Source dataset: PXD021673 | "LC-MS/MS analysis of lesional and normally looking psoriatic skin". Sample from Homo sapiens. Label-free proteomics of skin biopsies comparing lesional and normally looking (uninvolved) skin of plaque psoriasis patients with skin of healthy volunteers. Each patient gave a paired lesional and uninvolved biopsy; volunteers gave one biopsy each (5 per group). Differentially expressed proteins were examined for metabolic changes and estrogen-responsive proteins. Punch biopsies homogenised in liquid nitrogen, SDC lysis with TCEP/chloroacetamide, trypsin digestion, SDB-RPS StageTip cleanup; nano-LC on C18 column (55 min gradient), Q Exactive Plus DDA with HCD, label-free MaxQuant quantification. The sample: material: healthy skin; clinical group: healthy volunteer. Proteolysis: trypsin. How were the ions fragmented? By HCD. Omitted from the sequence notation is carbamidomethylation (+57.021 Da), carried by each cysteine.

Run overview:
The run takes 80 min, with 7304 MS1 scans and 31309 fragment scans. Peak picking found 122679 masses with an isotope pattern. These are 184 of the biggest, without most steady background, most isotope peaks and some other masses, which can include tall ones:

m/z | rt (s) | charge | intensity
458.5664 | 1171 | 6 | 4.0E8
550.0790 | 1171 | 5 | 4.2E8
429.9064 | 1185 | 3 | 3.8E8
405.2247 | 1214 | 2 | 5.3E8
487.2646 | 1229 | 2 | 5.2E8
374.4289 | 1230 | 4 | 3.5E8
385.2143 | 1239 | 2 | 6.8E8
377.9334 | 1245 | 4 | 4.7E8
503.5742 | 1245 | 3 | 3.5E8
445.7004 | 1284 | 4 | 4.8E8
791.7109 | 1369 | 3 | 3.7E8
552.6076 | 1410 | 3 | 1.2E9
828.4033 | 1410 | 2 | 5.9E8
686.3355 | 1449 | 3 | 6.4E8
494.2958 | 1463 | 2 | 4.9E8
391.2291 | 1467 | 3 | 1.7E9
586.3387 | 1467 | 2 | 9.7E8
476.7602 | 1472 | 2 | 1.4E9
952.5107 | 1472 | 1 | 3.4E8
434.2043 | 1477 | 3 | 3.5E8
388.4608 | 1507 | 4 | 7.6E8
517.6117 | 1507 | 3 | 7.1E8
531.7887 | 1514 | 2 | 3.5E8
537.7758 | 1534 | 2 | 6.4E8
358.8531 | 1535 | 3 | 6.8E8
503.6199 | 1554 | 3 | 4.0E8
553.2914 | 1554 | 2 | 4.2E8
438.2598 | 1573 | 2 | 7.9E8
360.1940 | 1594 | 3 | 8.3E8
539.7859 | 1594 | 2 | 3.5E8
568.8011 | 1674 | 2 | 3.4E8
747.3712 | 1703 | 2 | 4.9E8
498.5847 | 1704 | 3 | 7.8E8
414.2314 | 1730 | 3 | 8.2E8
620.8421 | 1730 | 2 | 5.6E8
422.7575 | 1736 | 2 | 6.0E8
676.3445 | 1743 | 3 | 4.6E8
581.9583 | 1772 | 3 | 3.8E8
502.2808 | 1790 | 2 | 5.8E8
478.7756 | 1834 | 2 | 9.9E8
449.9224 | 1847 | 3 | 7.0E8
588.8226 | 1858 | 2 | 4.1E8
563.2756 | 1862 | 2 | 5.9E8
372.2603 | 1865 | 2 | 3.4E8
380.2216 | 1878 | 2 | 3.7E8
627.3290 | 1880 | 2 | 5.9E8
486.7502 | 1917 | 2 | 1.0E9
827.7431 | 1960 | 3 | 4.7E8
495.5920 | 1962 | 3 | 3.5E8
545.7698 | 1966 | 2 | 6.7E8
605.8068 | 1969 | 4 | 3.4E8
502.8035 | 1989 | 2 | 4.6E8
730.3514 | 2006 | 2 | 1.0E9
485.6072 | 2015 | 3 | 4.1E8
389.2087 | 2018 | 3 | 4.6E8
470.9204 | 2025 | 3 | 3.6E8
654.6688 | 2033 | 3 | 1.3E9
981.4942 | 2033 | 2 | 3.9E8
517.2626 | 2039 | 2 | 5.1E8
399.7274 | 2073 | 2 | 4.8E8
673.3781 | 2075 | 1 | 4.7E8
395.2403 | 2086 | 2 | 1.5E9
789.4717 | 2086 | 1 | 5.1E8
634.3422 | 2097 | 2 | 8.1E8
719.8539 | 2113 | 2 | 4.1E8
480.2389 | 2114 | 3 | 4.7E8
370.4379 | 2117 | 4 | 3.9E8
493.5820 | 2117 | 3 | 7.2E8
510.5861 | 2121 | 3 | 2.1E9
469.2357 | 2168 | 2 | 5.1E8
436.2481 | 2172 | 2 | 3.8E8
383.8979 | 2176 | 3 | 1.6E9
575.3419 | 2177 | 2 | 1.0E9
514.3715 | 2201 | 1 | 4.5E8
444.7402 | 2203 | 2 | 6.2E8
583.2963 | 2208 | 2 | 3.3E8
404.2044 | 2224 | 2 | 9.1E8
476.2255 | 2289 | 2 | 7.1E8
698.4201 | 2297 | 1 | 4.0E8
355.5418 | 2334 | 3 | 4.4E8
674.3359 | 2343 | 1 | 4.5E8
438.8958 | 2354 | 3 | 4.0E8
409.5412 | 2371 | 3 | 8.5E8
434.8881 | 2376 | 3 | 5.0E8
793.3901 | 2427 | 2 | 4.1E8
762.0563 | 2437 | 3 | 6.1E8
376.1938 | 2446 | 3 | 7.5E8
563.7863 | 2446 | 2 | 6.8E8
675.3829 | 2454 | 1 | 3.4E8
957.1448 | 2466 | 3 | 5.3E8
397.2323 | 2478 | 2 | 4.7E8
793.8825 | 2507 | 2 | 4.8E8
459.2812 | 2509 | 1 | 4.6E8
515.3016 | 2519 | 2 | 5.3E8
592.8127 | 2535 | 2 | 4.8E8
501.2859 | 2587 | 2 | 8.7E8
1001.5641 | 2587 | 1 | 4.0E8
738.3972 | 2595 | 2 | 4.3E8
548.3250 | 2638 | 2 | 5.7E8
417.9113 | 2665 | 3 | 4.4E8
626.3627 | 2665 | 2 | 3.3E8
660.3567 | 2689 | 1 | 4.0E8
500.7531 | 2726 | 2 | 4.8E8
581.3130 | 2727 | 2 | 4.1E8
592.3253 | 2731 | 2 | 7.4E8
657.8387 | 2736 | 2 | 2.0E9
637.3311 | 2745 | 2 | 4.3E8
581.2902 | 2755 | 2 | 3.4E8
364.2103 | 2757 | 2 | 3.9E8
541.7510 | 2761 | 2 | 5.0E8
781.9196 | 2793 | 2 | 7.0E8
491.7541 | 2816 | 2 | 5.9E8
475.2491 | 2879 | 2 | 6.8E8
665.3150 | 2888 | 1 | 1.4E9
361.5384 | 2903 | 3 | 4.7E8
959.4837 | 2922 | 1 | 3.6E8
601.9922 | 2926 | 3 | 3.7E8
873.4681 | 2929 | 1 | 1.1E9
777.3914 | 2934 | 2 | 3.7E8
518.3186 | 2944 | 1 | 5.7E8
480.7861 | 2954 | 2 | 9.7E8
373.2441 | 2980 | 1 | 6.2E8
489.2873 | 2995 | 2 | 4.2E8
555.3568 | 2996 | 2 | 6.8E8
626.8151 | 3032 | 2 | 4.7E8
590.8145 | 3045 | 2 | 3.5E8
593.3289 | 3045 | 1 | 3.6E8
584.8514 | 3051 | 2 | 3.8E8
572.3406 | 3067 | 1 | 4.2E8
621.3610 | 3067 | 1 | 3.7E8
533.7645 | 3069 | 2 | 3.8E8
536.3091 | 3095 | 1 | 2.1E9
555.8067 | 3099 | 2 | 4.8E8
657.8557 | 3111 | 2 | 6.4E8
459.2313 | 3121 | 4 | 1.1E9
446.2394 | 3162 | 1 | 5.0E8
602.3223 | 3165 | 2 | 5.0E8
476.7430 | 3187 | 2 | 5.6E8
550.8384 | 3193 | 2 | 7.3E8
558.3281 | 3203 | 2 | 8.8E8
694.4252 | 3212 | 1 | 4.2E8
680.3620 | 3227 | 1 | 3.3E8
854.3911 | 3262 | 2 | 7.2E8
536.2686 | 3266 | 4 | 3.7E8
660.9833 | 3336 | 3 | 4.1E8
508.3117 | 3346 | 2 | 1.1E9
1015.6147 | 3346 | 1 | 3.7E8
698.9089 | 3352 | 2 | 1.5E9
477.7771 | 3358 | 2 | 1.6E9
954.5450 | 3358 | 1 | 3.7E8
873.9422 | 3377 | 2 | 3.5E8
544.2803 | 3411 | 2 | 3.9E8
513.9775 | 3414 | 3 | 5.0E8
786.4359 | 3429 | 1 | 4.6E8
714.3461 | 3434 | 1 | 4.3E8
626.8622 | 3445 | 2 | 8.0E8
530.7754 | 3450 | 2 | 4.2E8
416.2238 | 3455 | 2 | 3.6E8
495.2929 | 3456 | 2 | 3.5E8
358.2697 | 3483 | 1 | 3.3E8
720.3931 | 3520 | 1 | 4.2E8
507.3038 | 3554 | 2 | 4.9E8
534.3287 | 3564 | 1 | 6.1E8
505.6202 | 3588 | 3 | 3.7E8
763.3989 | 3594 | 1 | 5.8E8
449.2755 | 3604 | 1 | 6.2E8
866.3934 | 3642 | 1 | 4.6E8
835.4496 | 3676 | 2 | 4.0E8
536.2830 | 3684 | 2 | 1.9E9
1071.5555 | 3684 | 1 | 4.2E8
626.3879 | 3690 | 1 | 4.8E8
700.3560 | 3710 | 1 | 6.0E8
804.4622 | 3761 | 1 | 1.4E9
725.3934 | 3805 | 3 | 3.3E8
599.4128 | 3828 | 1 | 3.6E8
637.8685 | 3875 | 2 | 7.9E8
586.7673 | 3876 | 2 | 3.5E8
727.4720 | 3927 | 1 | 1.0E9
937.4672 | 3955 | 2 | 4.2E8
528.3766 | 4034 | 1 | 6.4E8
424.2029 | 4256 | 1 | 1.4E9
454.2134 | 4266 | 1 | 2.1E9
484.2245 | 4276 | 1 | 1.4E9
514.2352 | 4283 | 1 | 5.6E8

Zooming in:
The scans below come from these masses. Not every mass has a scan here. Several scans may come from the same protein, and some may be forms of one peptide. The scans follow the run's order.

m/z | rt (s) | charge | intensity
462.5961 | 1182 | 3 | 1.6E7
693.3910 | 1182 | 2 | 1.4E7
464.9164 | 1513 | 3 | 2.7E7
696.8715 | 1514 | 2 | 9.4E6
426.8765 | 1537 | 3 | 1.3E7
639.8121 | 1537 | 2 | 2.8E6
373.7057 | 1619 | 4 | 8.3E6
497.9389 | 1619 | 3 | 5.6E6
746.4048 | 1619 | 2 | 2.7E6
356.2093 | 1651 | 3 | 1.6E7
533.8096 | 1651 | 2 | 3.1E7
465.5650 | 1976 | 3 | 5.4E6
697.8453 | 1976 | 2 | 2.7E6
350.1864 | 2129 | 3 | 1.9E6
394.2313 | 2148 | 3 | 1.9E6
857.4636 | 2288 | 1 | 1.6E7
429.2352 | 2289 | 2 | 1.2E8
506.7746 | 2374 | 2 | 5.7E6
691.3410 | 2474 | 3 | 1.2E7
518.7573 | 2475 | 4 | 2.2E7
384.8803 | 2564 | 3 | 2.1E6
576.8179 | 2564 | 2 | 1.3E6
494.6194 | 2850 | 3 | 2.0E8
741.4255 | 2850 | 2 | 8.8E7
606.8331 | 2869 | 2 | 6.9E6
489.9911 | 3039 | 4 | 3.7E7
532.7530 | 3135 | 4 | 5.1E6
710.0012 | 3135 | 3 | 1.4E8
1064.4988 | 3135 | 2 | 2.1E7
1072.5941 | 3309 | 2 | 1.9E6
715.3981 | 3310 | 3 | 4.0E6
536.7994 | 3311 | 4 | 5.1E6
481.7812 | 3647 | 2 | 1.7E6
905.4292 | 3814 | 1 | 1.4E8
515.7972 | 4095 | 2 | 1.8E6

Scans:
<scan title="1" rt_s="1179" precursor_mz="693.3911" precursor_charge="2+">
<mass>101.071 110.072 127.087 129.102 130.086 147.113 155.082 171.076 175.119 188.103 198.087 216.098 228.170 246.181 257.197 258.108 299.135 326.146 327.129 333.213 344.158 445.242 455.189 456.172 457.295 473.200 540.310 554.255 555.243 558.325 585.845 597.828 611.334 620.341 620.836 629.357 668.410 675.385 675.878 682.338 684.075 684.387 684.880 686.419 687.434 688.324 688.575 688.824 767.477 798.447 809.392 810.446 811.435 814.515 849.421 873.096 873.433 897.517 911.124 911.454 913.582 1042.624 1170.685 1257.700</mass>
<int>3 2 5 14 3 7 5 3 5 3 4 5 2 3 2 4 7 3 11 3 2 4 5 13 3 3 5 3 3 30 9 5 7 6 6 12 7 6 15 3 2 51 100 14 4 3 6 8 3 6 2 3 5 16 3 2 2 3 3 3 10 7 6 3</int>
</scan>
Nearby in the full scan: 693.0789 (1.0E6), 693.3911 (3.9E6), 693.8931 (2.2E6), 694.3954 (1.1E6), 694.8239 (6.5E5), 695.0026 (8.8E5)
Top hit: KTSATVGPKAPSGGK
Certainty: probable
Close rivals: nothing close
From: Histone H2AX (H2AX, P16104)
Labelled peaks: y1 +K at 147.113, y5 at 445.242, y9 at 798.447, y10 +V at 897.517, b14 2+ at 620.341, y1-H2O at 129.102, y1-NH3 at 130.086, y14-NH3 2+ at 620.836, b14-H2O 2+ at 611.334, prec-H2O 2+ at 684.387, prec-NH3 2+ at 684.880, PSGG internal at 299.135

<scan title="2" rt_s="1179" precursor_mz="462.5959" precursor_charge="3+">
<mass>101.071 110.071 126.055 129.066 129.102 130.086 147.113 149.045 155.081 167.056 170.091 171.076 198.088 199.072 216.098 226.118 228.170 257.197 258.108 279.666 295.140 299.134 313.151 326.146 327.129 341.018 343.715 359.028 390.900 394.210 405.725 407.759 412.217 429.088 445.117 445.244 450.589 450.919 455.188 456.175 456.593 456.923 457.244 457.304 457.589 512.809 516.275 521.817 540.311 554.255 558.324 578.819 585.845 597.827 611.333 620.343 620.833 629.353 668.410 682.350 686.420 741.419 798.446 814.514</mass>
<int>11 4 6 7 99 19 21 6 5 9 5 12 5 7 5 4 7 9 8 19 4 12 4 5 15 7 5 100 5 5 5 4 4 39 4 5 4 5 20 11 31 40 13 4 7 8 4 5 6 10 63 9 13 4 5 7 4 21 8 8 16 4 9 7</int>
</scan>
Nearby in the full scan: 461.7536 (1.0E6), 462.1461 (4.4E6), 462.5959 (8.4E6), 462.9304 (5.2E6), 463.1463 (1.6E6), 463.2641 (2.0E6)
Same neutral mass as scan 1, at another charge and at about the same time. The peaks in common include scan 1's b14 2+, y1, y5 and y9.
Top hit: KTSATVGPKAPSGGK
Certainty: confident
Close rivals: nothing close
From: Histone H2AX (H2AX, P16104)
Labelled peaks: y1 +K at 147.113, y5 at 445.244, y6 +A at 516.275, y8 +PK at 741.419, y9 +G at 798.446, y13 2+ at 578.819, y14 2+ +T at 629.353, b14 2+ at 620.343, y1-H2O at 129.102, y1-NH3 at 130.086, y14-NH3 2+ at 620.833, b14-H2O 2+ at 611.333, prec-H2O 3+ at 456.593, prec-NH3 3+ at 456.923, PSGG internal at 299.134, APSG internal at 313.151

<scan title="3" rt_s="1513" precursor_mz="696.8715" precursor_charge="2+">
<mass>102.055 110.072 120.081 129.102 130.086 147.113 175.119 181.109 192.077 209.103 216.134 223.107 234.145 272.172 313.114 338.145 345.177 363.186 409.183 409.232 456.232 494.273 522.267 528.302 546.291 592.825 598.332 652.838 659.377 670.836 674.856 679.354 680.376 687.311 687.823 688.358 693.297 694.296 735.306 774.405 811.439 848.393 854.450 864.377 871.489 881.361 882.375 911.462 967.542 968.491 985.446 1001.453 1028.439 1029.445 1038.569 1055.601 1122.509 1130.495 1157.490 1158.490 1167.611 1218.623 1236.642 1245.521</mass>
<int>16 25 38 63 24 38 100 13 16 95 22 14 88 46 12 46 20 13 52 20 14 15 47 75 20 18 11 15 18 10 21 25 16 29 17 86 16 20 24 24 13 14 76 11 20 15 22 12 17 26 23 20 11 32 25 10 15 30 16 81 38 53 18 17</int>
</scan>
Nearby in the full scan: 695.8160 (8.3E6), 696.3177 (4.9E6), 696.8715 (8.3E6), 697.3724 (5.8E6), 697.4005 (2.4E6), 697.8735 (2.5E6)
Top hit: AHEALPNRVTER
Certainty: probable
Close rivals: nothing close
From: Immunoglobulin heavy constant mu (IGHM, P01871) (or a close relative)
Labelled peaks: y1 +R at 175.119, y9 at 1055.601, y9 2+ at 528.302, y10 2+ +E at 592.825, b2 +AH at 209.103, b3 +E at 338.145, b4 +A at 409.183, b5 +L at 522.267, b11 at 1218.623, y7-NH3 at 854.450, y9-NH3 at 1038.569, y10-NH3 at 1167.611, y11-NH3 2+ at 652.838, a2 at 181.109, a5 at 494.273, prec-NH3 2+ at 688.358, imm E at 102.055, imm H at 110.072

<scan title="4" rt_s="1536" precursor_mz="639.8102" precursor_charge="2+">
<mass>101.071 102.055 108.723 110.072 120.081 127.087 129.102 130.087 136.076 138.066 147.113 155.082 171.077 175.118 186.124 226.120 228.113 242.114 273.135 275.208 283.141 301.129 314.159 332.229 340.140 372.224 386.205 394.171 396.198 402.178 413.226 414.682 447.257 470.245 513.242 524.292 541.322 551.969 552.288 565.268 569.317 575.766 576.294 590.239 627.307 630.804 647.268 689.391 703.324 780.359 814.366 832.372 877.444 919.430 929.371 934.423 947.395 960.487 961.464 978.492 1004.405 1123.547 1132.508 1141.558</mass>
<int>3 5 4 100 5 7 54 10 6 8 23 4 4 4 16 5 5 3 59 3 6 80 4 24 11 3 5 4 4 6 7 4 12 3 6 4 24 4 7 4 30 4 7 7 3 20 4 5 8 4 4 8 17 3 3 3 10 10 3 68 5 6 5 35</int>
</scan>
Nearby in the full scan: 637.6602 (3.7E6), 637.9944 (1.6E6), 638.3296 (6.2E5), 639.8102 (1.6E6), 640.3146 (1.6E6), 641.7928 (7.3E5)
Top hit: HYTGMLEDGKK
Certainty: confident
Close rivals: nothing close
From: Peptidyl-prolyl cis-trans isomerase FKBP1A (FKBP1A, P62942) (or a close relative)
Labelled peaks: y1 +K at 147.113, y2 +K at 275.208, y3 +G at 332.229, y4 +D at 447.257, y5 +E at 576.294, y6 +L at 689.391, y8 +GM at 877.444, y9 +T at 978.492, y10 +Y at 1141.558, b2 +HY at 301.129, b3 +T at 402.178, b5 +GM at 590.239, b6 +L at 703.324, b7 +E at 832.372, b8 +D at 947.395, b9 +G at 1004.405, b10 +K at 1132.508, y1-H2O at 129.102, y1-NH3 at 130.087, y9-H2O at 960.487, y9-NH3 at 961.464, y10-H2O at 1123.547, a2 at 273.135, prec-H2O 2+ at 630.804, GK internal at 186.124, imm E at 102.055, imm H at 110.072, imm Y at 136.076

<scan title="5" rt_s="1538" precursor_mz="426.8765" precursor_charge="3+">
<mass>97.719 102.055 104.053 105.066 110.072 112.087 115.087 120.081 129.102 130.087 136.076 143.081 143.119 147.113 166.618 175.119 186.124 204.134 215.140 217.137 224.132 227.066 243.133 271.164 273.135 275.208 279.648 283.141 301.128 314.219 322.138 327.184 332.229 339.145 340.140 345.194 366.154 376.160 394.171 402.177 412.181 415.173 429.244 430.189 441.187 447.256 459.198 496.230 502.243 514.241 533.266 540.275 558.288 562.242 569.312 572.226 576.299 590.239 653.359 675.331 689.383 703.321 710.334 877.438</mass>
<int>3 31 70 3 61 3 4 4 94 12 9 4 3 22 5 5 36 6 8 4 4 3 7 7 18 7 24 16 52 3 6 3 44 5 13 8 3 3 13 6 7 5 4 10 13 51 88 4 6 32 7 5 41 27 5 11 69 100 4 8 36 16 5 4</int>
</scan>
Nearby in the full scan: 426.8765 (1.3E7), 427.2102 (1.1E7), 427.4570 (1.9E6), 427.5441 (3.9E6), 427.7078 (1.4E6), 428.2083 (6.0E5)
The same neutral mass as scan 4, at another charge and at about the same time. Recurring here: that scan's b6, y1, y2, y3, y4, y5, y6 and y8.
Top hit: HYTGMLEDGKK
Certainty: confident
Close rivals: nothing close
From: Peptidyl-prolyl cis-trans isomerase FKBP1A (FKBP1A, P62942) (or a close relative)
Labelled peaks: y1 +K at 147.113, y2 +K at 275.208, y3 +G at 332.229, y3 2+ at 166.618, y4 +D at 447.256, y4 2+ at 224.132, y5 +E at 576.299, y6 +L at 689.383, y6 2+ at 345.194, y8 +GM at 877.438, b2 +HY at 301.128, b3 +T at 402.177, b4 +G at 459.198, b5 +M at 590.239, b6 +L at 703.321, y1-H2O at 129.102, y1-NH3 at 130.087, y3-H2O at 314.219, y4-H2O at 429.244, y5-H2O at 558.288, y5-H2O 2+ at 279.648, b4-H2O at 441.187, b5-H2O at 572.226, a2 at 273.135, a5 at 562.242, a6 at 675.331, GK internal at 186.124, LE-CO internal at 215.140, LE internal at 243.133, YTG internal at 322.138, EDGK internal at 430.189, imm E at 102.055, imm M at 104.053, imm H at 110.072, imm Y at 136.076

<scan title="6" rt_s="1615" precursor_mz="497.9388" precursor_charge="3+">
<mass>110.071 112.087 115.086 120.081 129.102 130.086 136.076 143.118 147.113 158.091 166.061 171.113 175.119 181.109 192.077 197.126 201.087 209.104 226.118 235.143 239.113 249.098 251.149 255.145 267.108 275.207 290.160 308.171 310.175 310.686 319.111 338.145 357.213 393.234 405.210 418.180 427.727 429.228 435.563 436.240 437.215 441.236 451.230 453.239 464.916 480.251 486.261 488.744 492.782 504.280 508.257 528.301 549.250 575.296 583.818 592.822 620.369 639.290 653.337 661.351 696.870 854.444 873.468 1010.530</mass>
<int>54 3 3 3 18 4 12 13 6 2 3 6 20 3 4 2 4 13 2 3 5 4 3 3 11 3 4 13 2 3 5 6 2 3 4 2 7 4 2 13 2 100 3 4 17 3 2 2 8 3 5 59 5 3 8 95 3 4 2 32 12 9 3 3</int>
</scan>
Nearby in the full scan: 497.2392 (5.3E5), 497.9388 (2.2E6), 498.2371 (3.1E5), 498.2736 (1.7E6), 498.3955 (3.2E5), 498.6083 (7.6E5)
Against scan 3, the neutral mass is about 99.07 Da heavier. Recurring here: scan 3's y1, y9 2+ and y10 2+. Moved by the same mass: that scan's b2 to 308.171 (b3 here), b3 to 437.215 (b4 here).
Top hit: VAHEALPNRVTER
Certainty: confident
Close rivals: nothing close
From: Immunoglobulin heavy constant mu (IGHM, P01871) (or a close relative)
Labelled peaks: y1 +R at 175.119, y3 +TE at 405.210, y4 +V at 504.280, y7 2+ +PNR at 436.240, y8 2+ +L at 492.782, y9 2+ +A at 528.301, y10 2+ +E at 592.822, y11 2+ +H at 661.351, y11 3+ at 441.236, y12 2+ +A at 696.870, y12 3+ at 464.916, b2 +VA at 171.113, b3 +H at 308.171, b4 +E at 437.215, y1-NH3 at 158.091, y4-H2O at 486.261, y7-NH3 at 854.444, y7-NH3 2+ at 427.727, y10-H2O 2+ at 583.818, b3-H2O at 290.160, a2 at 143.118, AH-CO internal at 181.109, EA internal at 201.087, AH internal at 209.104, HE-CO internal at 239.113, HE-H2O internal at 249.098, HE internal at 267.108, AHE internal at 338.145, HEAL internal at 451.230, imm H at 110.071, imm R-NH3 at 112.087

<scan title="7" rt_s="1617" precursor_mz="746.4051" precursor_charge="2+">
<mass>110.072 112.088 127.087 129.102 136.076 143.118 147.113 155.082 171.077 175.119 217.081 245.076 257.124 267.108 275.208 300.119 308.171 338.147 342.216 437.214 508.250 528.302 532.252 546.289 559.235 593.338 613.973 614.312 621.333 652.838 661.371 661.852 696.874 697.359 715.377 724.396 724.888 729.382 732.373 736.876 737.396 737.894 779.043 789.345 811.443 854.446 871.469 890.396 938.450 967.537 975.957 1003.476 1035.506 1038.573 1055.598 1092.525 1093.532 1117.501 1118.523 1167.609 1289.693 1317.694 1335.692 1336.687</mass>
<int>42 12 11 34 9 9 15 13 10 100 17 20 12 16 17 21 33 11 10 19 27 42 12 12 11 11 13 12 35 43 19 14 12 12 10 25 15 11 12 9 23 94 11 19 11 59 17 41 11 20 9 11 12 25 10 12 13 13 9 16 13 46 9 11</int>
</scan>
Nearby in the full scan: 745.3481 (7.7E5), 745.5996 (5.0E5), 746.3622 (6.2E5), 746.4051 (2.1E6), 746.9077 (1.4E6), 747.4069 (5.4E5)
The same neutral mass as scan 6, at another charge and at about the same time. Recurring here: that scan's b3, b4, y1, y9 2+ and y12 2+.
Top hit: VAHEALPNRVTER
Certainty: confident
Close rivals: nothing close
From: Immunoglobulin heavy constant mu (IGHM, P01871) (or a close relative)
Labelled peaks: y1 +R at 175.119, y7 at 871.469, y9 +AL at 1055.598, y9 2+ at 528.302, y12 2+ +AHE at 696.874, b3 +VAH at 308.171, b4 +E at 437.214, b5 +A at 508.250, b6 +L at 621.333, b12 at 1317.694, y7-NH3 at 854.446, y8-NH3 at 967.537, y9-NH3 at 1038.573, y10-NH3 at 1167.609, y11-NH3 2+ at 652.838, a2 at 143.118, a6 at 593.338, a12 at 1289.693, prec-H2O 2+ at 737.396, prec-NH3 2+ at 737.894, HE internal at 267.108, AHE internal at 338.147, PNRVTE internal at 697.359, imm H at 110.072, imm R-NH3 at 112.088

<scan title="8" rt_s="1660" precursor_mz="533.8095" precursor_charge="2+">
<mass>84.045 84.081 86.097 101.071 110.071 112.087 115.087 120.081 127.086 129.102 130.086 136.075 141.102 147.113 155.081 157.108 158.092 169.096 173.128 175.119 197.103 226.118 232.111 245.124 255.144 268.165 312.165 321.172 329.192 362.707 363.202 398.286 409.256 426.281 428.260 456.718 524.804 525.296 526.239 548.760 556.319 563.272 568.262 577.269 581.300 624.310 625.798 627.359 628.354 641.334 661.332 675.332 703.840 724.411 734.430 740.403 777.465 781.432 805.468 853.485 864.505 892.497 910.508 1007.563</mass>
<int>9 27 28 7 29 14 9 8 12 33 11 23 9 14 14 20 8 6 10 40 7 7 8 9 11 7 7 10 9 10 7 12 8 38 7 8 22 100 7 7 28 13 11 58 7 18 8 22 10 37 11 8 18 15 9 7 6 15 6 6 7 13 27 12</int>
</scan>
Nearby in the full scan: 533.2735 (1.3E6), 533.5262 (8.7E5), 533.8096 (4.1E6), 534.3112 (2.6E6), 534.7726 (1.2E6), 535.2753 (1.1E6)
Top hit: RGLVPPNASR
Certainty: confident
Close rivals: nothing close
From: Galectin-7 (LGALS7, P47929)
Labelled peaks: y1 +R at 175.119, y6 at 641.334, y6 2+ at 321.172, y7 +V at 740.403, y8 +L at 853.485, y9 +G at 910.508, b4 at 426.281, b7 +PPN at 734.430, b8 +A at 805.468, b9 +S at 892.497, y1-H2O at 157.108, y1-NH3 at 158.092, y2-NH3 at 245.124, y6-NH3 at 624.310, y6-H2O 2+ at 312.165, b2-NH3 at 197.103, b4-NH3 at 409.256, a4 at 398.286, a9 at 864.505, prec-H2O 2+ at 524.804, prec-NH3 2+ at 525.296, imm L/I at 86.097, imm R-NH3 at 112.087

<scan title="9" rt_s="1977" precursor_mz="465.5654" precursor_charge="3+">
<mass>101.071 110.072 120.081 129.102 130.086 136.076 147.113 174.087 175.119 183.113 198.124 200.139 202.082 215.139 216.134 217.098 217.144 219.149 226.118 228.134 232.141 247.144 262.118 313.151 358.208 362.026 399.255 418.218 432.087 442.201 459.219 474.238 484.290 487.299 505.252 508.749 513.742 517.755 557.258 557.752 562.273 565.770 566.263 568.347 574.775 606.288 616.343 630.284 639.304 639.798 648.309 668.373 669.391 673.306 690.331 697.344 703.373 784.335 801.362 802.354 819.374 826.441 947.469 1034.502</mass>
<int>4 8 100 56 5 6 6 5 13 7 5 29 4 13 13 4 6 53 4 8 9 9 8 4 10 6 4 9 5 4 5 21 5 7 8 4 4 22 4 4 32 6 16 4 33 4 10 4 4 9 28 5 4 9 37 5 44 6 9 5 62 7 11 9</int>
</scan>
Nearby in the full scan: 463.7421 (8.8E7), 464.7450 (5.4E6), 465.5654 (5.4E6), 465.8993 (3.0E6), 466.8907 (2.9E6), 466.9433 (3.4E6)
Top hit: VFNSKEQGSWGR
Certainty: confident
Close rivals: nothing close
From: Galectin-7 (LGALS7, P47929)
Labelled peaks: y1 +R at 175.119, y2 +G at 232.141, y3 +W at 418.218, y4 +S at 505.252, y5 +G at 562.273, y6 +Q at 690.331, y7 +E at 819.374, y8 +K at 947.469, y8 2+ at 474.238, y9 +S at 1034.502, y9 2+ at 517.755, y10 2+ +N at 574.775, y11 2+ +F at 648.309, b2 +VF at 247.144, y6-NH3 at 673.306, y7-H2O at 801.362, y7-NH3 at 802.354, y9-H2O 2+ at 508.749, y10-H2O 2+ at 565.770, y10-NH3 2+ at 566.263, y11-H2O 2+ at 639.304, y11-NH3 2+ at 639.798, a2 at 219.149, NS-CO internal at 174.087, SK-H2O internal at 198.124, NS internal at 202.082, SK internal at 216.134, FN internal at 262.118, NSKE internal at 459.219, imm Q at 101.071, imm F at 120.081

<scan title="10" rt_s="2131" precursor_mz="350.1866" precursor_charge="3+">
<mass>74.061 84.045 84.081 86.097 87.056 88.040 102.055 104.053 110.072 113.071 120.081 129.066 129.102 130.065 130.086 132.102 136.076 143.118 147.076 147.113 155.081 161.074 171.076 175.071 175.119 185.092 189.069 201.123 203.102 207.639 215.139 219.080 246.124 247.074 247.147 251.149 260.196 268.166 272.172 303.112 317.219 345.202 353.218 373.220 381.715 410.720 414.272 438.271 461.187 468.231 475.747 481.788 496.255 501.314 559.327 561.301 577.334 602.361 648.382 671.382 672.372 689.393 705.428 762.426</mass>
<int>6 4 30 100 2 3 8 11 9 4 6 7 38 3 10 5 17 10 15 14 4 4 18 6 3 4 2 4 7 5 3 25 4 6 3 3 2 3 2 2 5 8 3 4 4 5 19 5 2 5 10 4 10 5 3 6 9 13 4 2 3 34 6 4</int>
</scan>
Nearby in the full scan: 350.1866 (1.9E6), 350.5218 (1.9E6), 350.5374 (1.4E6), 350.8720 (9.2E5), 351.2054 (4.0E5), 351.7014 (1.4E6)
Top hit: IDMSGLREK
Certainty: confident
Close rivals: nothing close
From: Plastin-2 (LCP1, P13796)
Labelled peaks: y1 +K at 147.113, y1 2+ at 74.061, y5 at 602.361, y6 +S at 689.393, y6 2+ at 345.202, y7 2+ +M at 410.720, y8 2+ +D at 468.231, y1-H2O at 129.102, y1-NH3 at 130.086, y6-H2O at 671.382, y6-NH3 at 672.372, a2 at 201.123, imm E-H2O at 84.045, imm K-NH3 at 84.081, imm L/I at 86.097, imm D at 88.040, imm E at 102.055, imm M at 104.053

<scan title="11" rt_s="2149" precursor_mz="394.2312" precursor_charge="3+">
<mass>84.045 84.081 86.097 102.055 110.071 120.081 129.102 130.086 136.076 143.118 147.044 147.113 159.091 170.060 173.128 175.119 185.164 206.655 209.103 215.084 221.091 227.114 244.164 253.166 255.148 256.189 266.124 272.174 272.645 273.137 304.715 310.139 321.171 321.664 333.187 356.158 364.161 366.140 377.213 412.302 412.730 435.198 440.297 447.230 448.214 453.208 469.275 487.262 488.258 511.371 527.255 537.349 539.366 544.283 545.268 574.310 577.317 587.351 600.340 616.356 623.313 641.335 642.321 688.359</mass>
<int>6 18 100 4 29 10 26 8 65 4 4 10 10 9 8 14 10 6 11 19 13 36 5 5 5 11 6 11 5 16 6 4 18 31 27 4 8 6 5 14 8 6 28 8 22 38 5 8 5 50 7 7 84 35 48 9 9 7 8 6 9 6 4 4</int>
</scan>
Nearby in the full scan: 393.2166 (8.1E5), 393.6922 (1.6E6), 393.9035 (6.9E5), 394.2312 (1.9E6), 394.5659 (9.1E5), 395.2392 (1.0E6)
Top hit: IRGLVPPN[+0.9840]ASR
Certainty: confident
Close rivals: nothing close
From: Galectin-7 (LGALS7, P47929)
Labelled peaks: y1 +R at 175.119, y3 +AS at 333.187, y4 +N[+0.9840] at 448.214, y5 +P at 545.268, y5 2+ at 273.137, y6 +P at 642.321, y6 2+ at 321.664, b4 at 440.297, b5 +V at 539.366, y5-H2O at 527.255, b2-NH3 at 253.166, a4 at 412.302, a5 at 511.371, PPN[+0.9840] internal at 310.139, imm L/I at 86.097

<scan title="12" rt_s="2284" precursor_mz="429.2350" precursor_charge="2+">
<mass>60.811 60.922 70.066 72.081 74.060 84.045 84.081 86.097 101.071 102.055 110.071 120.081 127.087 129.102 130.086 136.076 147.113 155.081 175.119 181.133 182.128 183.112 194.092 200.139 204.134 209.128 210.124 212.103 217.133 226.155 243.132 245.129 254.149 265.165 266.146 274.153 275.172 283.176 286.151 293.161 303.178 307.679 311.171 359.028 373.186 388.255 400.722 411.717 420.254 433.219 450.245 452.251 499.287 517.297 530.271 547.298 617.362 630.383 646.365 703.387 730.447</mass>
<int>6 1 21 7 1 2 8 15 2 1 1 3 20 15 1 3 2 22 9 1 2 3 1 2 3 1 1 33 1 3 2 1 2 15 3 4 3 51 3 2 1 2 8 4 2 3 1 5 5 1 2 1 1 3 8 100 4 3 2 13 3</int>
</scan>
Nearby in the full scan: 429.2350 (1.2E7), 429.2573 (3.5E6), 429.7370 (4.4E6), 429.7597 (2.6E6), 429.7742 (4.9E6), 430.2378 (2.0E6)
Top hit: GPGVPFQR
Certainty: confident
Close rivals: nothing close
From: Galectin-7 (LGALS7, P47929)
Labelled peaks: y1 +R at 175.119, y2 +Q at 303.178, y3 +F at 450.245, y4 +P at 547.298, y4 2+ at 274.153, y5 +V at 646.365, y6 +G at 703.387, y7 2+ +P at 400.722, b2 +GP at 155.081, b3 +G at 212.103, b4 +V at 311.171, y2-NH3 at 286.151, y3-NH3 at 433.219, y4-NH3 at 530.271, b3-H2O at 194.092, b4-H2O at 293.161, a2 at 127.087, a4 at 283.176, PF-CO internal at 217.133, PF internal at 245.129, PGV internal at 254.149, PFQ internal at 373.186, imm P at 70.066, imm V at 72.081, imm Q-NH3 at 84.045, imm Q at 101.071, imm F at 120.081

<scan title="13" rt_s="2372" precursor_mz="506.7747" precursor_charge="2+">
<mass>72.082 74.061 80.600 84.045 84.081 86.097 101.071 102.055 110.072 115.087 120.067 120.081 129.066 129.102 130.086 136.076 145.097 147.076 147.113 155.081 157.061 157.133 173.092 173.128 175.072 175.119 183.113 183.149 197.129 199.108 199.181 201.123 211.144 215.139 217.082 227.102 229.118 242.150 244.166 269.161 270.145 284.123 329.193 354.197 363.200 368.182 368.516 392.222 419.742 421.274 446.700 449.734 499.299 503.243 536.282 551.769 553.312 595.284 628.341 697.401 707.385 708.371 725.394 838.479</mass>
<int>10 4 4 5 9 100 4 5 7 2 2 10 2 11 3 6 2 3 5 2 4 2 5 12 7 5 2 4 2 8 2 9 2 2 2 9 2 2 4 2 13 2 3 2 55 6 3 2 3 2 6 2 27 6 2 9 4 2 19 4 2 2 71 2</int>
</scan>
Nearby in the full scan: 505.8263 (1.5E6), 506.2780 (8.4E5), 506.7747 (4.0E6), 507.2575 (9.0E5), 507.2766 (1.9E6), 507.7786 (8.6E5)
Top hit: SSLPEGIRPG
Certainty: confident
Close rivals: nothing close
From: Galectin-7 (LGALS7, P47929)
Labelled peaks: y2 +PG at 173.092, y3 +R at 329.193, y5 +GI at 499.299, y6 +E at 628.341, y7 +P at 725.394, y7 2+ at 363.200, y8 +L at 838.479, y8 2+ at 419.742, b2 +SS at 175.072, y2-H2O at 155.081, y7-H2O at 707.385, y7-NH3 at 708.371, y7-H2O 2+ at 354.197, b2-H2O at 157.061, b3-H2O at 270.145, a2 at 147.076, SL-CO internal at 173.128, SL-H2O internal at 183.113, LP-CO internal at 183.149, PE-CO internal at 199.108, SL internal at 201.123, LP internal at 211.144, PE internal at 227.102, PEG internal at 284.123, PEGIR internal at 553.312, imm E-H2O at 84.045, imm L/I at 86.097, imm E at 102.055

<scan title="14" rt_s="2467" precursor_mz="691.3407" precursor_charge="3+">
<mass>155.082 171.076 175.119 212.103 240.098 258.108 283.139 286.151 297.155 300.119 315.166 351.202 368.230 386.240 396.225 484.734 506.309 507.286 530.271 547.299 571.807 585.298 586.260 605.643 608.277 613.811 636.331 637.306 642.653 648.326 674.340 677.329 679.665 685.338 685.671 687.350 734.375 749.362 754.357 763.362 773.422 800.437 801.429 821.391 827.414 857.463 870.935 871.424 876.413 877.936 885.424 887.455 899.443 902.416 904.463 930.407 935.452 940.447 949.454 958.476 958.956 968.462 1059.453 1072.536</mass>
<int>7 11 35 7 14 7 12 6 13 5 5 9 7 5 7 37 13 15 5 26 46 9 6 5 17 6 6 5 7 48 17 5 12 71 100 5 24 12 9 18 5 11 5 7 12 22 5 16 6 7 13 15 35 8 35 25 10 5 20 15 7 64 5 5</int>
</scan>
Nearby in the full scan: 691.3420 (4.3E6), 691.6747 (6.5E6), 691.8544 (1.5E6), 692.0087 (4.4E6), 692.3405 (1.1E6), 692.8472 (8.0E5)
Top hit: EQGSWGREERGPGVPFQR
Certainty: confident
Close rivals: nothing close
From: Galectin-7 (LGALS7, P47929)
Labelled peaks: y1 +R at 175.119, y4 +PFQ at 547.299, y7 +PGV at 800.437, y8 +G at 857.463, y9 2+ +R at 507.286, y10 2+ +E at 571.807, y11 2+ +E at 636.331, y16 3+ at 605.643, y17 3+ +Q at 648.326, b2 +EQ at 258.108, b8 at 930.407, b9 +E at 1059.453, b10 2+ +R at 608.277, b14 2+ at 763.362, b16 2+ +PF at 885.424, b17 2+ +Q at 949.454, y2-NH3 at 286.151, y4-NH3 at 530.271, y13-NH3 2+ at 734.375, y14-NH3 2+ at 827.414, y15-NH3 2+ at 870.935, y16-NH3 2+ at 899.443, b2-H2O at 240.098, b14-H2O 2+ at 754.357, b16-H2O 2+ at 876.413, b17-H2O 2+ at 940.447, a8 at 902.416, prec-H2O 3+ at 685.338, prec-NH3 3+ at 685.671, GP internal at 155.082, GPG internal at 212.103, PGVP internal at 351.202

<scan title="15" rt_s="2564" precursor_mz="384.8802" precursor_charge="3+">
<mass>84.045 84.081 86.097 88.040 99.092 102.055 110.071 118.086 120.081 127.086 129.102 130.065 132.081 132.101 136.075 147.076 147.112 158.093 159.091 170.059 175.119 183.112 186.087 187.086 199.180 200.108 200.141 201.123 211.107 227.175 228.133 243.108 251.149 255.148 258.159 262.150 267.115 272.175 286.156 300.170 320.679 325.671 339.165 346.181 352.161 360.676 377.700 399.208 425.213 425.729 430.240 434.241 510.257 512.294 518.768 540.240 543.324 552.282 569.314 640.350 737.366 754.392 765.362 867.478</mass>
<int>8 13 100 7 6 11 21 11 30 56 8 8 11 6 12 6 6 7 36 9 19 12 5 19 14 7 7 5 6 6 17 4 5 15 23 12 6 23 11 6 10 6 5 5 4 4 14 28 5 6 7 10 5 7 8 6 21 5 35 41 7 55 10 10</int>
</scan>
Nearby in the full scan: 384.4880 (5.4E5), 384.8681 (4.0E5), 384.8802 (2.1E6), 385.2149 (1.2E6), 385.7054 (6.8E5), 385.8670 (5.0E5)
Top hit: VWLNAGIHSR
Certainty: confident
Close rivals: nothing close
From: Carboxypeptidase A4 (CPA4, Q9UI42)
Labelled peaks: y1 +R at 175.119, y2 +S at 262.150, y3 +H at 399.208, y3 2+ at 200.108, y4 +I at 512.294, y5 +G at 569.314, y6 +A at 640.350, y6 2+ at 320.679, y7 +N at 754.392, y7 2+ at 377.700, y8 +L at 867.478, y8 2+ at 434.241, b2 +VW at 286.156, y1-NH3 at 158.093, y5-NH3 at 552.282, y7-NH3 at 737.366, y8-NH3 2+ at 425.729, y9-NH3 2+ at 518.768, a2 at 258.159, NA internal at 186.087, LN internal at 228.133, NAG internal at 243.108, IH internal at 251.149, WL-CO internal at 272.175, WL internal at 300.170, imm L/I at 86.097, imm H at 110.071, imm W at 159.091

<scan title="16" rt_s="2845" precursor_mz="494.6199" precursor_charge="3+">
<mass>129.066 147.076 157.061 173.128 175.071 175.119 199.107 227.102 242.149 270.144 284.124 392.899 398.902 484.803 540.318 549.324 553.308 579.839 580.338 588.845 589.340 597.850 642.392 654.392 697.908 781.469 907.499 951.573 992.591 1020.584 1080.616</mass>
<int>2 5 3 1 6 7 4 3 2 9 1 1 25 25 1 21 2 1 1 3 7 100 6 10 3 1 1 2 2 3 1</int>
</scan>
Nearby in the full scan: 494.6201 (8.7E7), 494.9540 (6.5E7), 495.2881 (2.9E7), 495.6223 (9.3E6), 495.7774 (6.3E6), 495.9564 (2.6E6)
Relative to scan 13, this peptide measures about 469.30 Da heavier. The peaks in common include scan 13's b2. Moved by the same mass, divided by the ion's charge: scan 13's y2 to 642.392 (y6 here), y7 2+ to 597.850 (y11 2+ here), y8 2+ to 654.392 (y12 2+ here).
Top hit: SSLPEGIRPGTVLR
Certainty: confident
Close rivals: nothing close
From: Galectin-7 (LGALS7, P47929)
Labelled peaks: y1 +R at 175.119, y6 at 642.392, y9 2+ +GIR at 484.803, y10 2+ +E at 549.324, y11 2+ +P at 597.850, y11 3+ at 398.902, y12 2+ +L at 654.392, y13 2+ +S at 697.908, b2 +SS at 175.071, y7-NH3 at 781.469, y9-NH3 at 951.573, y10-NH3 at 1080.616, y10-H2O 2+ at 540.318, y11-H2O 2+ at 588.845, y11-NH3 2+ at 589.340, b2-H2O at 157.061, b3-H2O at 270.144, a2 at 147.076, PE-CO internal at 199.107, PE internal at 227.102, PEG internal at 284.124, PEGIR internal at 553.308

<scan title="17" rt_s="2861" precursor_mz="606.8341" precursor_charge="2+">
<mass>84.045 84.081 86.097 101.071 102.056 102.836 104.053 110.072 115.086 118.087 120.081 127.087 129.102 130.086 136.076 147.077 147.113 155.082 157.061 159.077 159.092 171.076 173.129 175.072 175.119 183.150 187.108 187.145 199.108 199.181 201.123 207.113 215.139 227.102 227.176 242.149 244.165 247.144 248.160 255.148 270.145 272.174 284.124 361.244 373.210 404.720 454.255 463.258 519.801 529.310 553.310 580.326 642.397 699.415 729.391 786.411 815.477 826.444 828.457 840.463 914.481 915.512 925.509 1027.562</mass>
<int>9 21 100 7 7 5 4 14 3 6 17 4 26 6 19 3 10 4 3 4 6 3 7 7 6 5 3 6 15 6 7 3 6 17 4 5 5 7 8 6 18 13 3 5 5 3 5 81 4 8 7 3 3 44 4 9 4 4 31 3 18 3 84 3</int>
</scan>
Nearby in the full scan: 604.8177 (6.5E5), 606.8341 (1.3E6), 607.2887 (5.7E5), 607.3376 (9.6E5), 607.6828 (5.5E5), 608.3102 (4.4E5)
Relative to scan 13, this peptide measures about 200.12 Da heavier. The peaks in common include scan 13's b2. Moved by the same mass: scan 13's y2 to 373.210 (y4 here), y3 to 529.310 (y5 here), y5 to 699.415 (y7 here), y6 to 828.457 (y8 here), y7 to 925.509 (y9 here).
Top hit: SSLPEGIRPGTV
Certainty: confident
Close rivals: nothing close
From: Galectin-7 (LGALS7, P47929)
Labelled peaks: y1 +V at 118.087, y4 +PGT at 373.210, y5 +R at 529.310, y6 +I at 642.397, y7 +G at 699.415, y8 +E at 828.457, y9 +P at 925.509, y9 2+ at 463.258, y10 2+ +L at 519.801, b2 +SS at 175.072, b8 at 840.463, y2-H2O at 201.123, y9-H2O 2+ at 454.255, b2-H2O at 157.061, b3-H2O at 270.145, a2 at 147.077, PG-CO internal at 127.087, PG internal at 155.082, GT internal at 159.077, PE-CO internal at 199.108, PE internal at 227.102, PEG internal at 284.124, PEGIR internal at 553.310, imm E-H2O at 84.045, imm L/I at 86.097, imm E at 102.056

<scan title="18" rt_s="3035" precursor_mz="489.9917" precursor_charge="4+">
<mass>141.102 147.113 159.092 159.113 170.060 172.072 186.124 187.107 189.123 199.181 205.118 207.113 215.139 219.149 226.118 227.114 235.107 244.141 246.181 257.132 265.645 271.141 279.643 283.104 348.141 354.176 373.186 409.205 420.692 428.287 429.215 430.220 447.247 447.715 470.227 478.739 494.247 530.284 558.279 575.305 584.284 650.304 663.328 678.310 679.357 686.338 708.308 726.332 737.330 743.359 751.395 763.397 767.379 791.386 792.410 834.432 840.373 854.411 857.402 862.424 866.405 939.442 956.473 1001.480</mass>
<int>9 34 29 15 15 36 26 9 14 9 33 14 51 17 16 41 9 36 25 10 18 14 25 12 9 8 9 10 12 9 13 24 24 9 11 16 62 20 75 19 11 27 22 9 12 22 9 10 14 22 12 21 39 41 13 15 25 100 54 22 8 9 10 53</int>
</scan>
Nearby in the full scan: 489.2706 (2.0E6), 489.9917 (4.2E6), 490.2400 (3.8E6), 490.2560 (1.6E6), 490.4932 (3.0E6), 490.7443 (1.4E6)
Top hit: unassigned

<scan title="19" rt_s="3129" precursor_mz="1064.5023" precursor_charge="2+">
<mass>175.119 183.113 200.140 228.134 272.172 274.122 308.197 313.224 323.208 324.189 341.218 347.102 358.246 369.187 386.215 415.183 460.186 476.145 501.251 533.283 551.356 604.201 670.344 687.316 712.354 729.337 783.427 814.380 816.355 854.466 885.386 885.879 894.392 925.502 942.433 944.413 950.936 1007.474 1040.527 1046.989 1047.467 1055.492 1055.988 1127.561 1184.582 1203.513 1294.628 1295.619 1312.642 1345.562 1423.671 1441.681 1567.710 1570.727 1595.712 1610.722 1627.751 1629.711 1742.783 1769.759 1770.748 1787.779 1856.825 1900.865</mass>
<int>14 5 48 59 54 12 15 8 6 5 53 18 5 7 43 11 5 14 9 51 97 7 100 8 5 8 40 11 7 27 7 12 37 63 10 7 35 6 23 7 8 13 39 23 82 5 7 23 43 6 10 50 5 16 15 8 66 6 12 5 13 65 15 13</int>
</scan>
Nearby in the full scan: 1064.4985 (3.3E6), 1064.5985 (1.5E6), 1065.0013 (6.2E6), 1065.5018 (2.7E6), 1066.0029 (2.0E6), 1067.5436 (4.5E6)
Top hit: NLLCGEEQGSDAALHFNPR
Certainty: confident
Close rivals: nothing close
From: Galectin-7 (LGALS7, P47929)
Labelled peaks: y1 +R at 175.119, y2 +P at 272.172, y3 +N at 386.215, y4 +F at 533.283, y5 +H at 670.344, y6 +L at 783.427, y7 +A at 854.466, y8 +A at 925.502, y9 +D at 1040.527, y10 +S at 1127.561, y11 +G at 1184.582, y12 +Q at 1312.642, y13 +E at 1441.681, y14 +E at 1570.727, y15 +G at 1627.751, y15 2+ at 814.380, y16 +C at 1787.779, y16 2+ at 894.392, y17 +L at 1900.865, y17 2+ at 950.936, y18 2+ +L at 1007.474, b2 +NL at 228.134, b3 +L at 341.218, b4 +C at 501.251, b6 +GE at 687.316, b7 +E at 816.355, b8 +Q at 944.413, b13 at 1345.562, b15 +LH at 1595.712, b16 +F at 1742.783, b17 +N at 1856.825, y3-NH3 at 369.187, y12-H2O at 1294.628, y12-NH3 at 1295.619, y13-H2O at 1423.671, y15-NH3 at 1610.722, y16-H2O at 1769.759, y16-NH3 at 1770.748, y16-H2O 2+ at 885.386, y16-NH3 2+ at 885.879, b3-H2O at 323.208, b3-NH3 at 324.189, a2 at 200.140, a3 at 313.224, a15 at 1567.710, prec-H2O 2+ at 1055.492, prec-NH3 2+ at 1055.988, LC internal at 274.122, CGE internal at 347.102, LCGE internal at 460.186, CGEE internal at 476.145

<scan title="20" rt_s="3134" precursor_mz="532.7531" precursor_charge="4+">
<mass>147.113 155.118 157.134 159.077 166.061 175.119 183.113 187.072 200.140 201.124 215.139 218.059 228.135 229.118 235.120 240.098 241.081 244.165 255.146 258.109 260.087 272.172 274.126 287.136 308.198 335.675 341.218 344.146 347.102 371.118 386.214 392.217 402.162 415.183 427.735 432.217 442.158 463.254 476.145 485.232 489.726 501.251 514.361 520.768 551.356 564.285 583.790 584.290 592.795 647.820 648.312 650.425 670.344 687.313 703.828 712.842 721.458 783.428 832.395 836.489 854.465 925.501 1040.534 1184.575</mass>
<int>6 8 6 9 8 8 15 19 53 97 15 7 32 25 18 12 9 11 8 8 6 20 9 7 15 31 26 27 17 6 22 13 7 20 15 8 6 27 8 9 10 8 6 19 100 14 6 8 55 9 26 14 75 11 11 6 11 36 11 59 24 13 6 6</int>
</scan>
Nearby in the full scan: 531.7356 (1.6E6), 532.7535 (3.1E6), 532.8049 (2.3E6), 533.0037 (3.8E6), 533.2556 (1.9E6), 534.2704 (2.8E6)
Same neutral mass as scan 19, at another charge and at about the same time. Recurring here: that scan's y2, y3, y5, y6, y7, y8, y9 and y11.
Top hit: NLLCGEEQGSDAALHFNPR
Certainty: confident
Close rivals: nothing close
From: Galectin-7 (LGALS7, P47929)
Labelled peaks: y1 +R at 175.119, y2 +P at 272.172, y3 +N at 386.214, y5 +HF at 670.344, y5 2+ at 335.675, y6 +L at 783.428, y6 2+ at 392.217, y7 +A at 854.465, y7 2+ at 427.735, y8 +A at 925.501, y8 2+ at 463.254, y9 +D at 1040.534, y9 2+ at 520.768, y10 2+ +S at 564.285, y11 +G at 1184.575, y11 2+ at 592.795, b2 +NL at 228.135, b3 +L at 341.218, b4 +C at 501.251, b6 +GE at 687.313, y2-NH3 at 255.146, y11-H2O 2+ at 583.790, y12-H2O 2+ at 647.820, y12-NH3 2+ at 648.312, a2 at 200.140, GE-CO internal at 159.077, GE internal at 187.072, CG internal at 218.059, EQ-H2O internal at 240.098, EQ internal at 258.109, GSD internal at 260.087, CGE internal at 347.102, EQGS internal at 402.162, CGEE internal at 476.145, y11-H2O 2+ M+1 at 584.290

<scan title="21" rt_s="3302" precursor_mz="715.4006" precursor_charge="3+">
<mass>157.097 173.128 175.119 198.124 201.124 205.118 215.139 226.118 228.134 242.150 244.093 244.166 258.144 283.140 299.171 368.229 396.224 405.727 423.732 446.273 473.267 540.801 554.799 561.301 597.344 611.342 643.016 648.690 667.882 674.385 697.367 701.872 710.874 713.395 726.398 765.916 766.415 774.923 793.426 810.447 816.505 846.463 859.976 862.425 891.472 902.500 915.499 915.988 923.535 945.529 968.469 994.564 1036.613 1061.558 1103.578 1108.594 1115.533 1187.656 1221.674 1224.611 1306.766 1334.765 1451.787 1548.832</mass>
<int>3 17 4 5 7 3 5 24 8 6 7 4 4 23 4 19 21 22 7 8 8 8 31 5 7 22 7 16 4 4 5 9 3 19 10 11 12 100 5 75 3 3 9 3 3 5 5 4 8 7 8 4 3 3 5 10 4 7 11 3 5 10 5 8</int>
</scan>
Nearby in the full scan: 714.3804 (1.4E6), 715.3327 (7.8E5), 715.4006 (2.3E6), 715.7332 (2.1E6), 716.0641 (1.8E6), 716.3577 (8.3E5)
Top hit: GVALHRPDVYLLPPAREQL
Certainty: probable
Close rivals: nothing close
From: Immunoglobulin heavy constant mu (IGHM, P01871) (or a close relative)
Labelled peaks: y6 at 713.395, y7 +P at 810.447, y7 2+ at 405.727, y8 +L at 923.535, y9 +L at 1036.613, y15 2+ at 902.500, y17 2+ +AL at 994.564, b2 +GV at 157.097, b3 +A at 228.134, b8 at 846.463, b8 2+ at 423.732, b9 +V at 945.529, b9 2+ at 473.267, b10 +Y at 1108.594, b10 2+ at 554.799, b11 +L at 1221.674, b11 2+ at 611.342, b12 +L at 1334.765, b12 2+ at 667.882, y2-H2O at 242.150, y7-NH3 at 793.426, a12 at 1306.766

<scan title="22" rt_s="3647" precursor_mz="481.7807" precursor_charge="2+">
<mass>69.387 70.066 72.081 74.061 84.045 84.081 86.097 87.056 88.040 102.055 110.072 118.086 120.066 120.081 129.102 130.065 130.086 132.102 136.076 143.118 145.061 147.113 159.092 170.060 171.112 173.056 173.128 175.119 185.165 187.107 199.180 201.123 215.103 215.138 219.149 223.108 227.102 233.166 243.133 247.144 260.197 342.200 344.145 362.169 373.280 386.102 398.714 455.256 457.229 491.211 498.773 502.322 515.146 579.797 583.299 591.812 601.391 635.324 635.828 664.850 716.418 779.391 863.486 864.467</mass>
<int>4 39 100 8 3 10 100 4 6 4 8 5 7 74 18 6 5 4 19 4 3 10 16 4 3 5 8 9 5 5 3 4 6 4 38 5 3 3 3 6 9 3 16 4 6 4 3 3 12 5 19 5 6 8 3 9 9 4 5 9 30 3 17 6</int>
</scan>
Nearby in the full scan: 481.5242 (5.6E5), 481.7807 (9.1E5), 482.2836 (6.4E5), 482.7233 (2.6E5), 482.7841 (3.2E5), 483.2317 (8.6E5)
Top hit: VFDVELLK
Certainty: confident
Close rivals: nothing close
From: Peptidyl-prolyl cis-trans isomerase FKBP1A (FKBP1A, P62942) (or a close relative)
Labelled peaks: y1 +K at 147.113, y2 +L at 260.197, y3 +L at 373.280, y4 +E at 502.322, y5 +V at 601.391, y6 +D at 716.418, y7 +F at 863.486, b2 +VF at 247.144, b3 +D at 362.169, y1-H2O at 129.102, y1-NH3 at 130.086, a2 at 219.149, DV-CO internal at 187.107, DV internal at 215.103, EL-CO internal at 215.138, EL internal at 243.133, VEL internal at 342.200, DVE internal at 344.145, DVEL internal at 457.229, FDVE internal at 491.211, imm V at 72.081, imm E-H2O at 84.045, imm K-NH3 at 84.081, imm L/I at 86.097, imm D at 88.040, imm E at 102.055, imm F at 120.081

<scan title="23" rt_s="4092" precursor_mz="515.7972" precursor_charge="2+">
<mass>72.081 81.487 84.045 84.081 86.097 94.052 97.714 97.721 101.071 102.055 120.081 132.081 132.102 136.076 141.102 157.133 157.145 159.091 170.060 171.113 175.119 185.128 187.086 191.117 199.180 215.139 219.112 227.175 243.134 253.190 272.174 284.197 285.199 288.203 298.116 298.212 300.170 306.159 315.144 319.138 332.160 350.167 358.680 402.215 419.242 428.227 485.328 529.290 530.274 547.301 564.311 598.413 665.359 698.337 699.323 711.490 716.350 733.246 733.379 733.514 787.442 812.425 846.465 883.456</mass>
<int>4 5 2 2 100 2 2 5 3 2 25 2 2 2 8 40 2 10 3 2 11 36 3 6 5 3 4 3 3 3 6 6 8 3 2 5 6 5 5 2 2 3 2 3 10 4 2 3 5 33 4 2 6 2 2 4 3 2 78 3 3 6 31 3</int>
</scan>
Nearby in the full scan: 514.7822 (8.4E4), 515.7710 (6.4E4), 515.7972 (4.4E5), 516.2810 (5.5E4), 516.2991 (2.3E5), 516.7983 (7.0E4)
Top hit: ALIWQLMR
Certainty: confident
Close rivals: nothing close
From: Plastin-2 (LCP1, P13796)
Labelled peaks: y1 +R at 175.119, y2 +M at 306.159, y3 +L at 419.242, y4 +Q at 547.301, y5 +W at 733.379, y6 +I at 846.465, b2 +AL at 185.128, b3 +I at 298.212, y3-NH3 at 402.215, y4-H2O at 529.290, y4-NH3 at 530.274, y5-NH3 at 716.350, y5-NH3 2+ at 358.680, a2 at 157.133, LI-CO internal at 199.180, LI internal at 227.175, IW-CO internal at 272.174, IW internal at 300.170, WQ internal at 315.144, IWQ internal at 428.227, imm Q-NH3 at 84.045, imm L/I at 86.097, imm Q at 101.071, imm W at 159.091

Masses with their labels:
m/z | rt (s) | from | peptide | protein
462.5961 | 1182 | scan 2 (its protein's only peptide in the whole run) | KTSATVGPKAPSGGK | H2AX (rests on one peptide)
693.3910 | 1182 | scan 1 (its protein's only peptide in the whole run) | KTSATVGPKAPSGGK | H2AX (rests on one peptide)
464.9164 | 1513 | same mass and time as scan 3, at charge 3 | AHEALPNRVTER | IGHM (or a close relative)
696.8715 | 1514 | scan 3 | AHEALPNRVTER | IGHM (or a close relative)
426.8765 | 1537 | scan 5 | HYTGMLEDGKK | FKBP1A (or a close relative)
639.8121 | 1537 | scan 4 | HYTGMLEDGKK | FKBP1A (or a close relative)
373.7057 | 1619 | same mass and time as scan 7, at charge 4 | VAHEALPNRVTER | IGHM (or a close relative)
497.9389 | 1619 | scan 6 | VAHEALPNRVTER | IGHM (or a close relative)
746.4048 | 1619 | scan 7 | VAHEALPNRVTER | IGHM (or a close relative)
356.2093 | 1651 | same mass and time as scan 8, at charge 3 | RGLVPPNASR | LGALS7
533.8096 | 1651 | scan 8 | RGLVPPNASR | LGALS7
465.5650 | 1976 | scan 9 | VFNSKEQGSWGR | LGALS7
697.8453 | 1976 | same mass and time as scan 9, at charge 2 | VFNSKEQGSWGR | LGALS7
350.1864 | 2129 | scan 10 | IDMSGLREK | LCP1
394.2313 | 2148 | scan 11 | IRGLVPPN[+0.9840]ASR | LGALS7
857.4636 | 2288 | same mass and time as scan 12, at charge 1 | GPGVPFQR | LGALS7
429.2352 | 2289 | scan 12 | GPGVPFQR | LGALS7
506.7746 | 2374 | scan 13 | SSLPEGIRPG | LGALS7
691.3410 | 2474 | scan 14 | EQGSWGREERGPGVPFQR | LGALS7
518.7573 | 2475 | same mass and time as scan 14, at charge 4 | EQGSWGREERGPGVPFQR | LGALS7
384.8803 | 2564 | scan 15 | VWLNAGIHSR | CPA4
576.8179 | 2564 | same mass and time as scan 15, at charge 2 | VWLNAGIHSR | CPA4
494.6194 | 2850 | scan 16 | SSLPEGIRPGTVLR | LGALS7
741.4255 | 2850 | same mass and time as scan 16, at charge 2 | SSLPEGIRPGTVLR | LGALS7
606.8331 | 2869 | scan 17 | SSLPEGIRPGTV | LGALS7
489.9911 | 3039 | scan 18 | unassigned | -
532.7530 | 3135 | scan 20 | NLLCGEEQGSDAALHFNPR | LGALS7
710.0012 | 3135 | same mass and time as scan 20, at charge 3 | NLLCGEEQGSDAALHFNPR | LGALS7
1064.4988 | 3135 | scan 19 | NLLCGEEQGSDAALHFNPR | LGALS7
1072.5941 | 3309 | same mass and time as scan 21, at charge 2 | GVALHRPDVYLLPPAREQL | IGHM (or a close relative)
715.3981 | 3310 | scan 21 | GVALHRPDVYLLPPAREQL | IGHM (or a close relative)
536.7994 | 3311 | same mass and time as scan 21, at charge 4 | GVALHRPDVYLLPPAREQL | IGHM (or a close relative)
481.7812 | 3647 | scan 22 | VFDVELLK | FKBP1A (or a close relative)
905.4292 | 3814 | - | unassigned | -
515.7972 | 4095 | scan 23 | ALIWQLMR | LCP1

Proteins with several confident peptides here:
- Scans 3, 6, 7 and 21: 3 peptides of Immunoglobulin heavy constant mu (IGHM, P01871). These scans cover residues 323-341 and 415-427 of its 474 residues. Each could also come from a close relative.
- Scans 4, 5 and 22: 2 peptides of Peptidyl-prolyl cis-trans isomerase FKBP1A (FKBP1A, P62942). These scans cover residues 26-36 and 99-106 of its 108 residues. Each could also come from a close relative.
- Scans 8, 9, 11, 12, 13, 14, 16, 17, 19 and 20: 9 peptides of Galectin-7 (LGALS7, P47929). These scans cover residues 8-32, 36-54 and 61-83 of its 136 residues.
- Scans 10 and 23: 2 peptides of Plastin-2 (LCP1, P13796). These scans cover residues 320-328 and 493-500 of its 627 residues.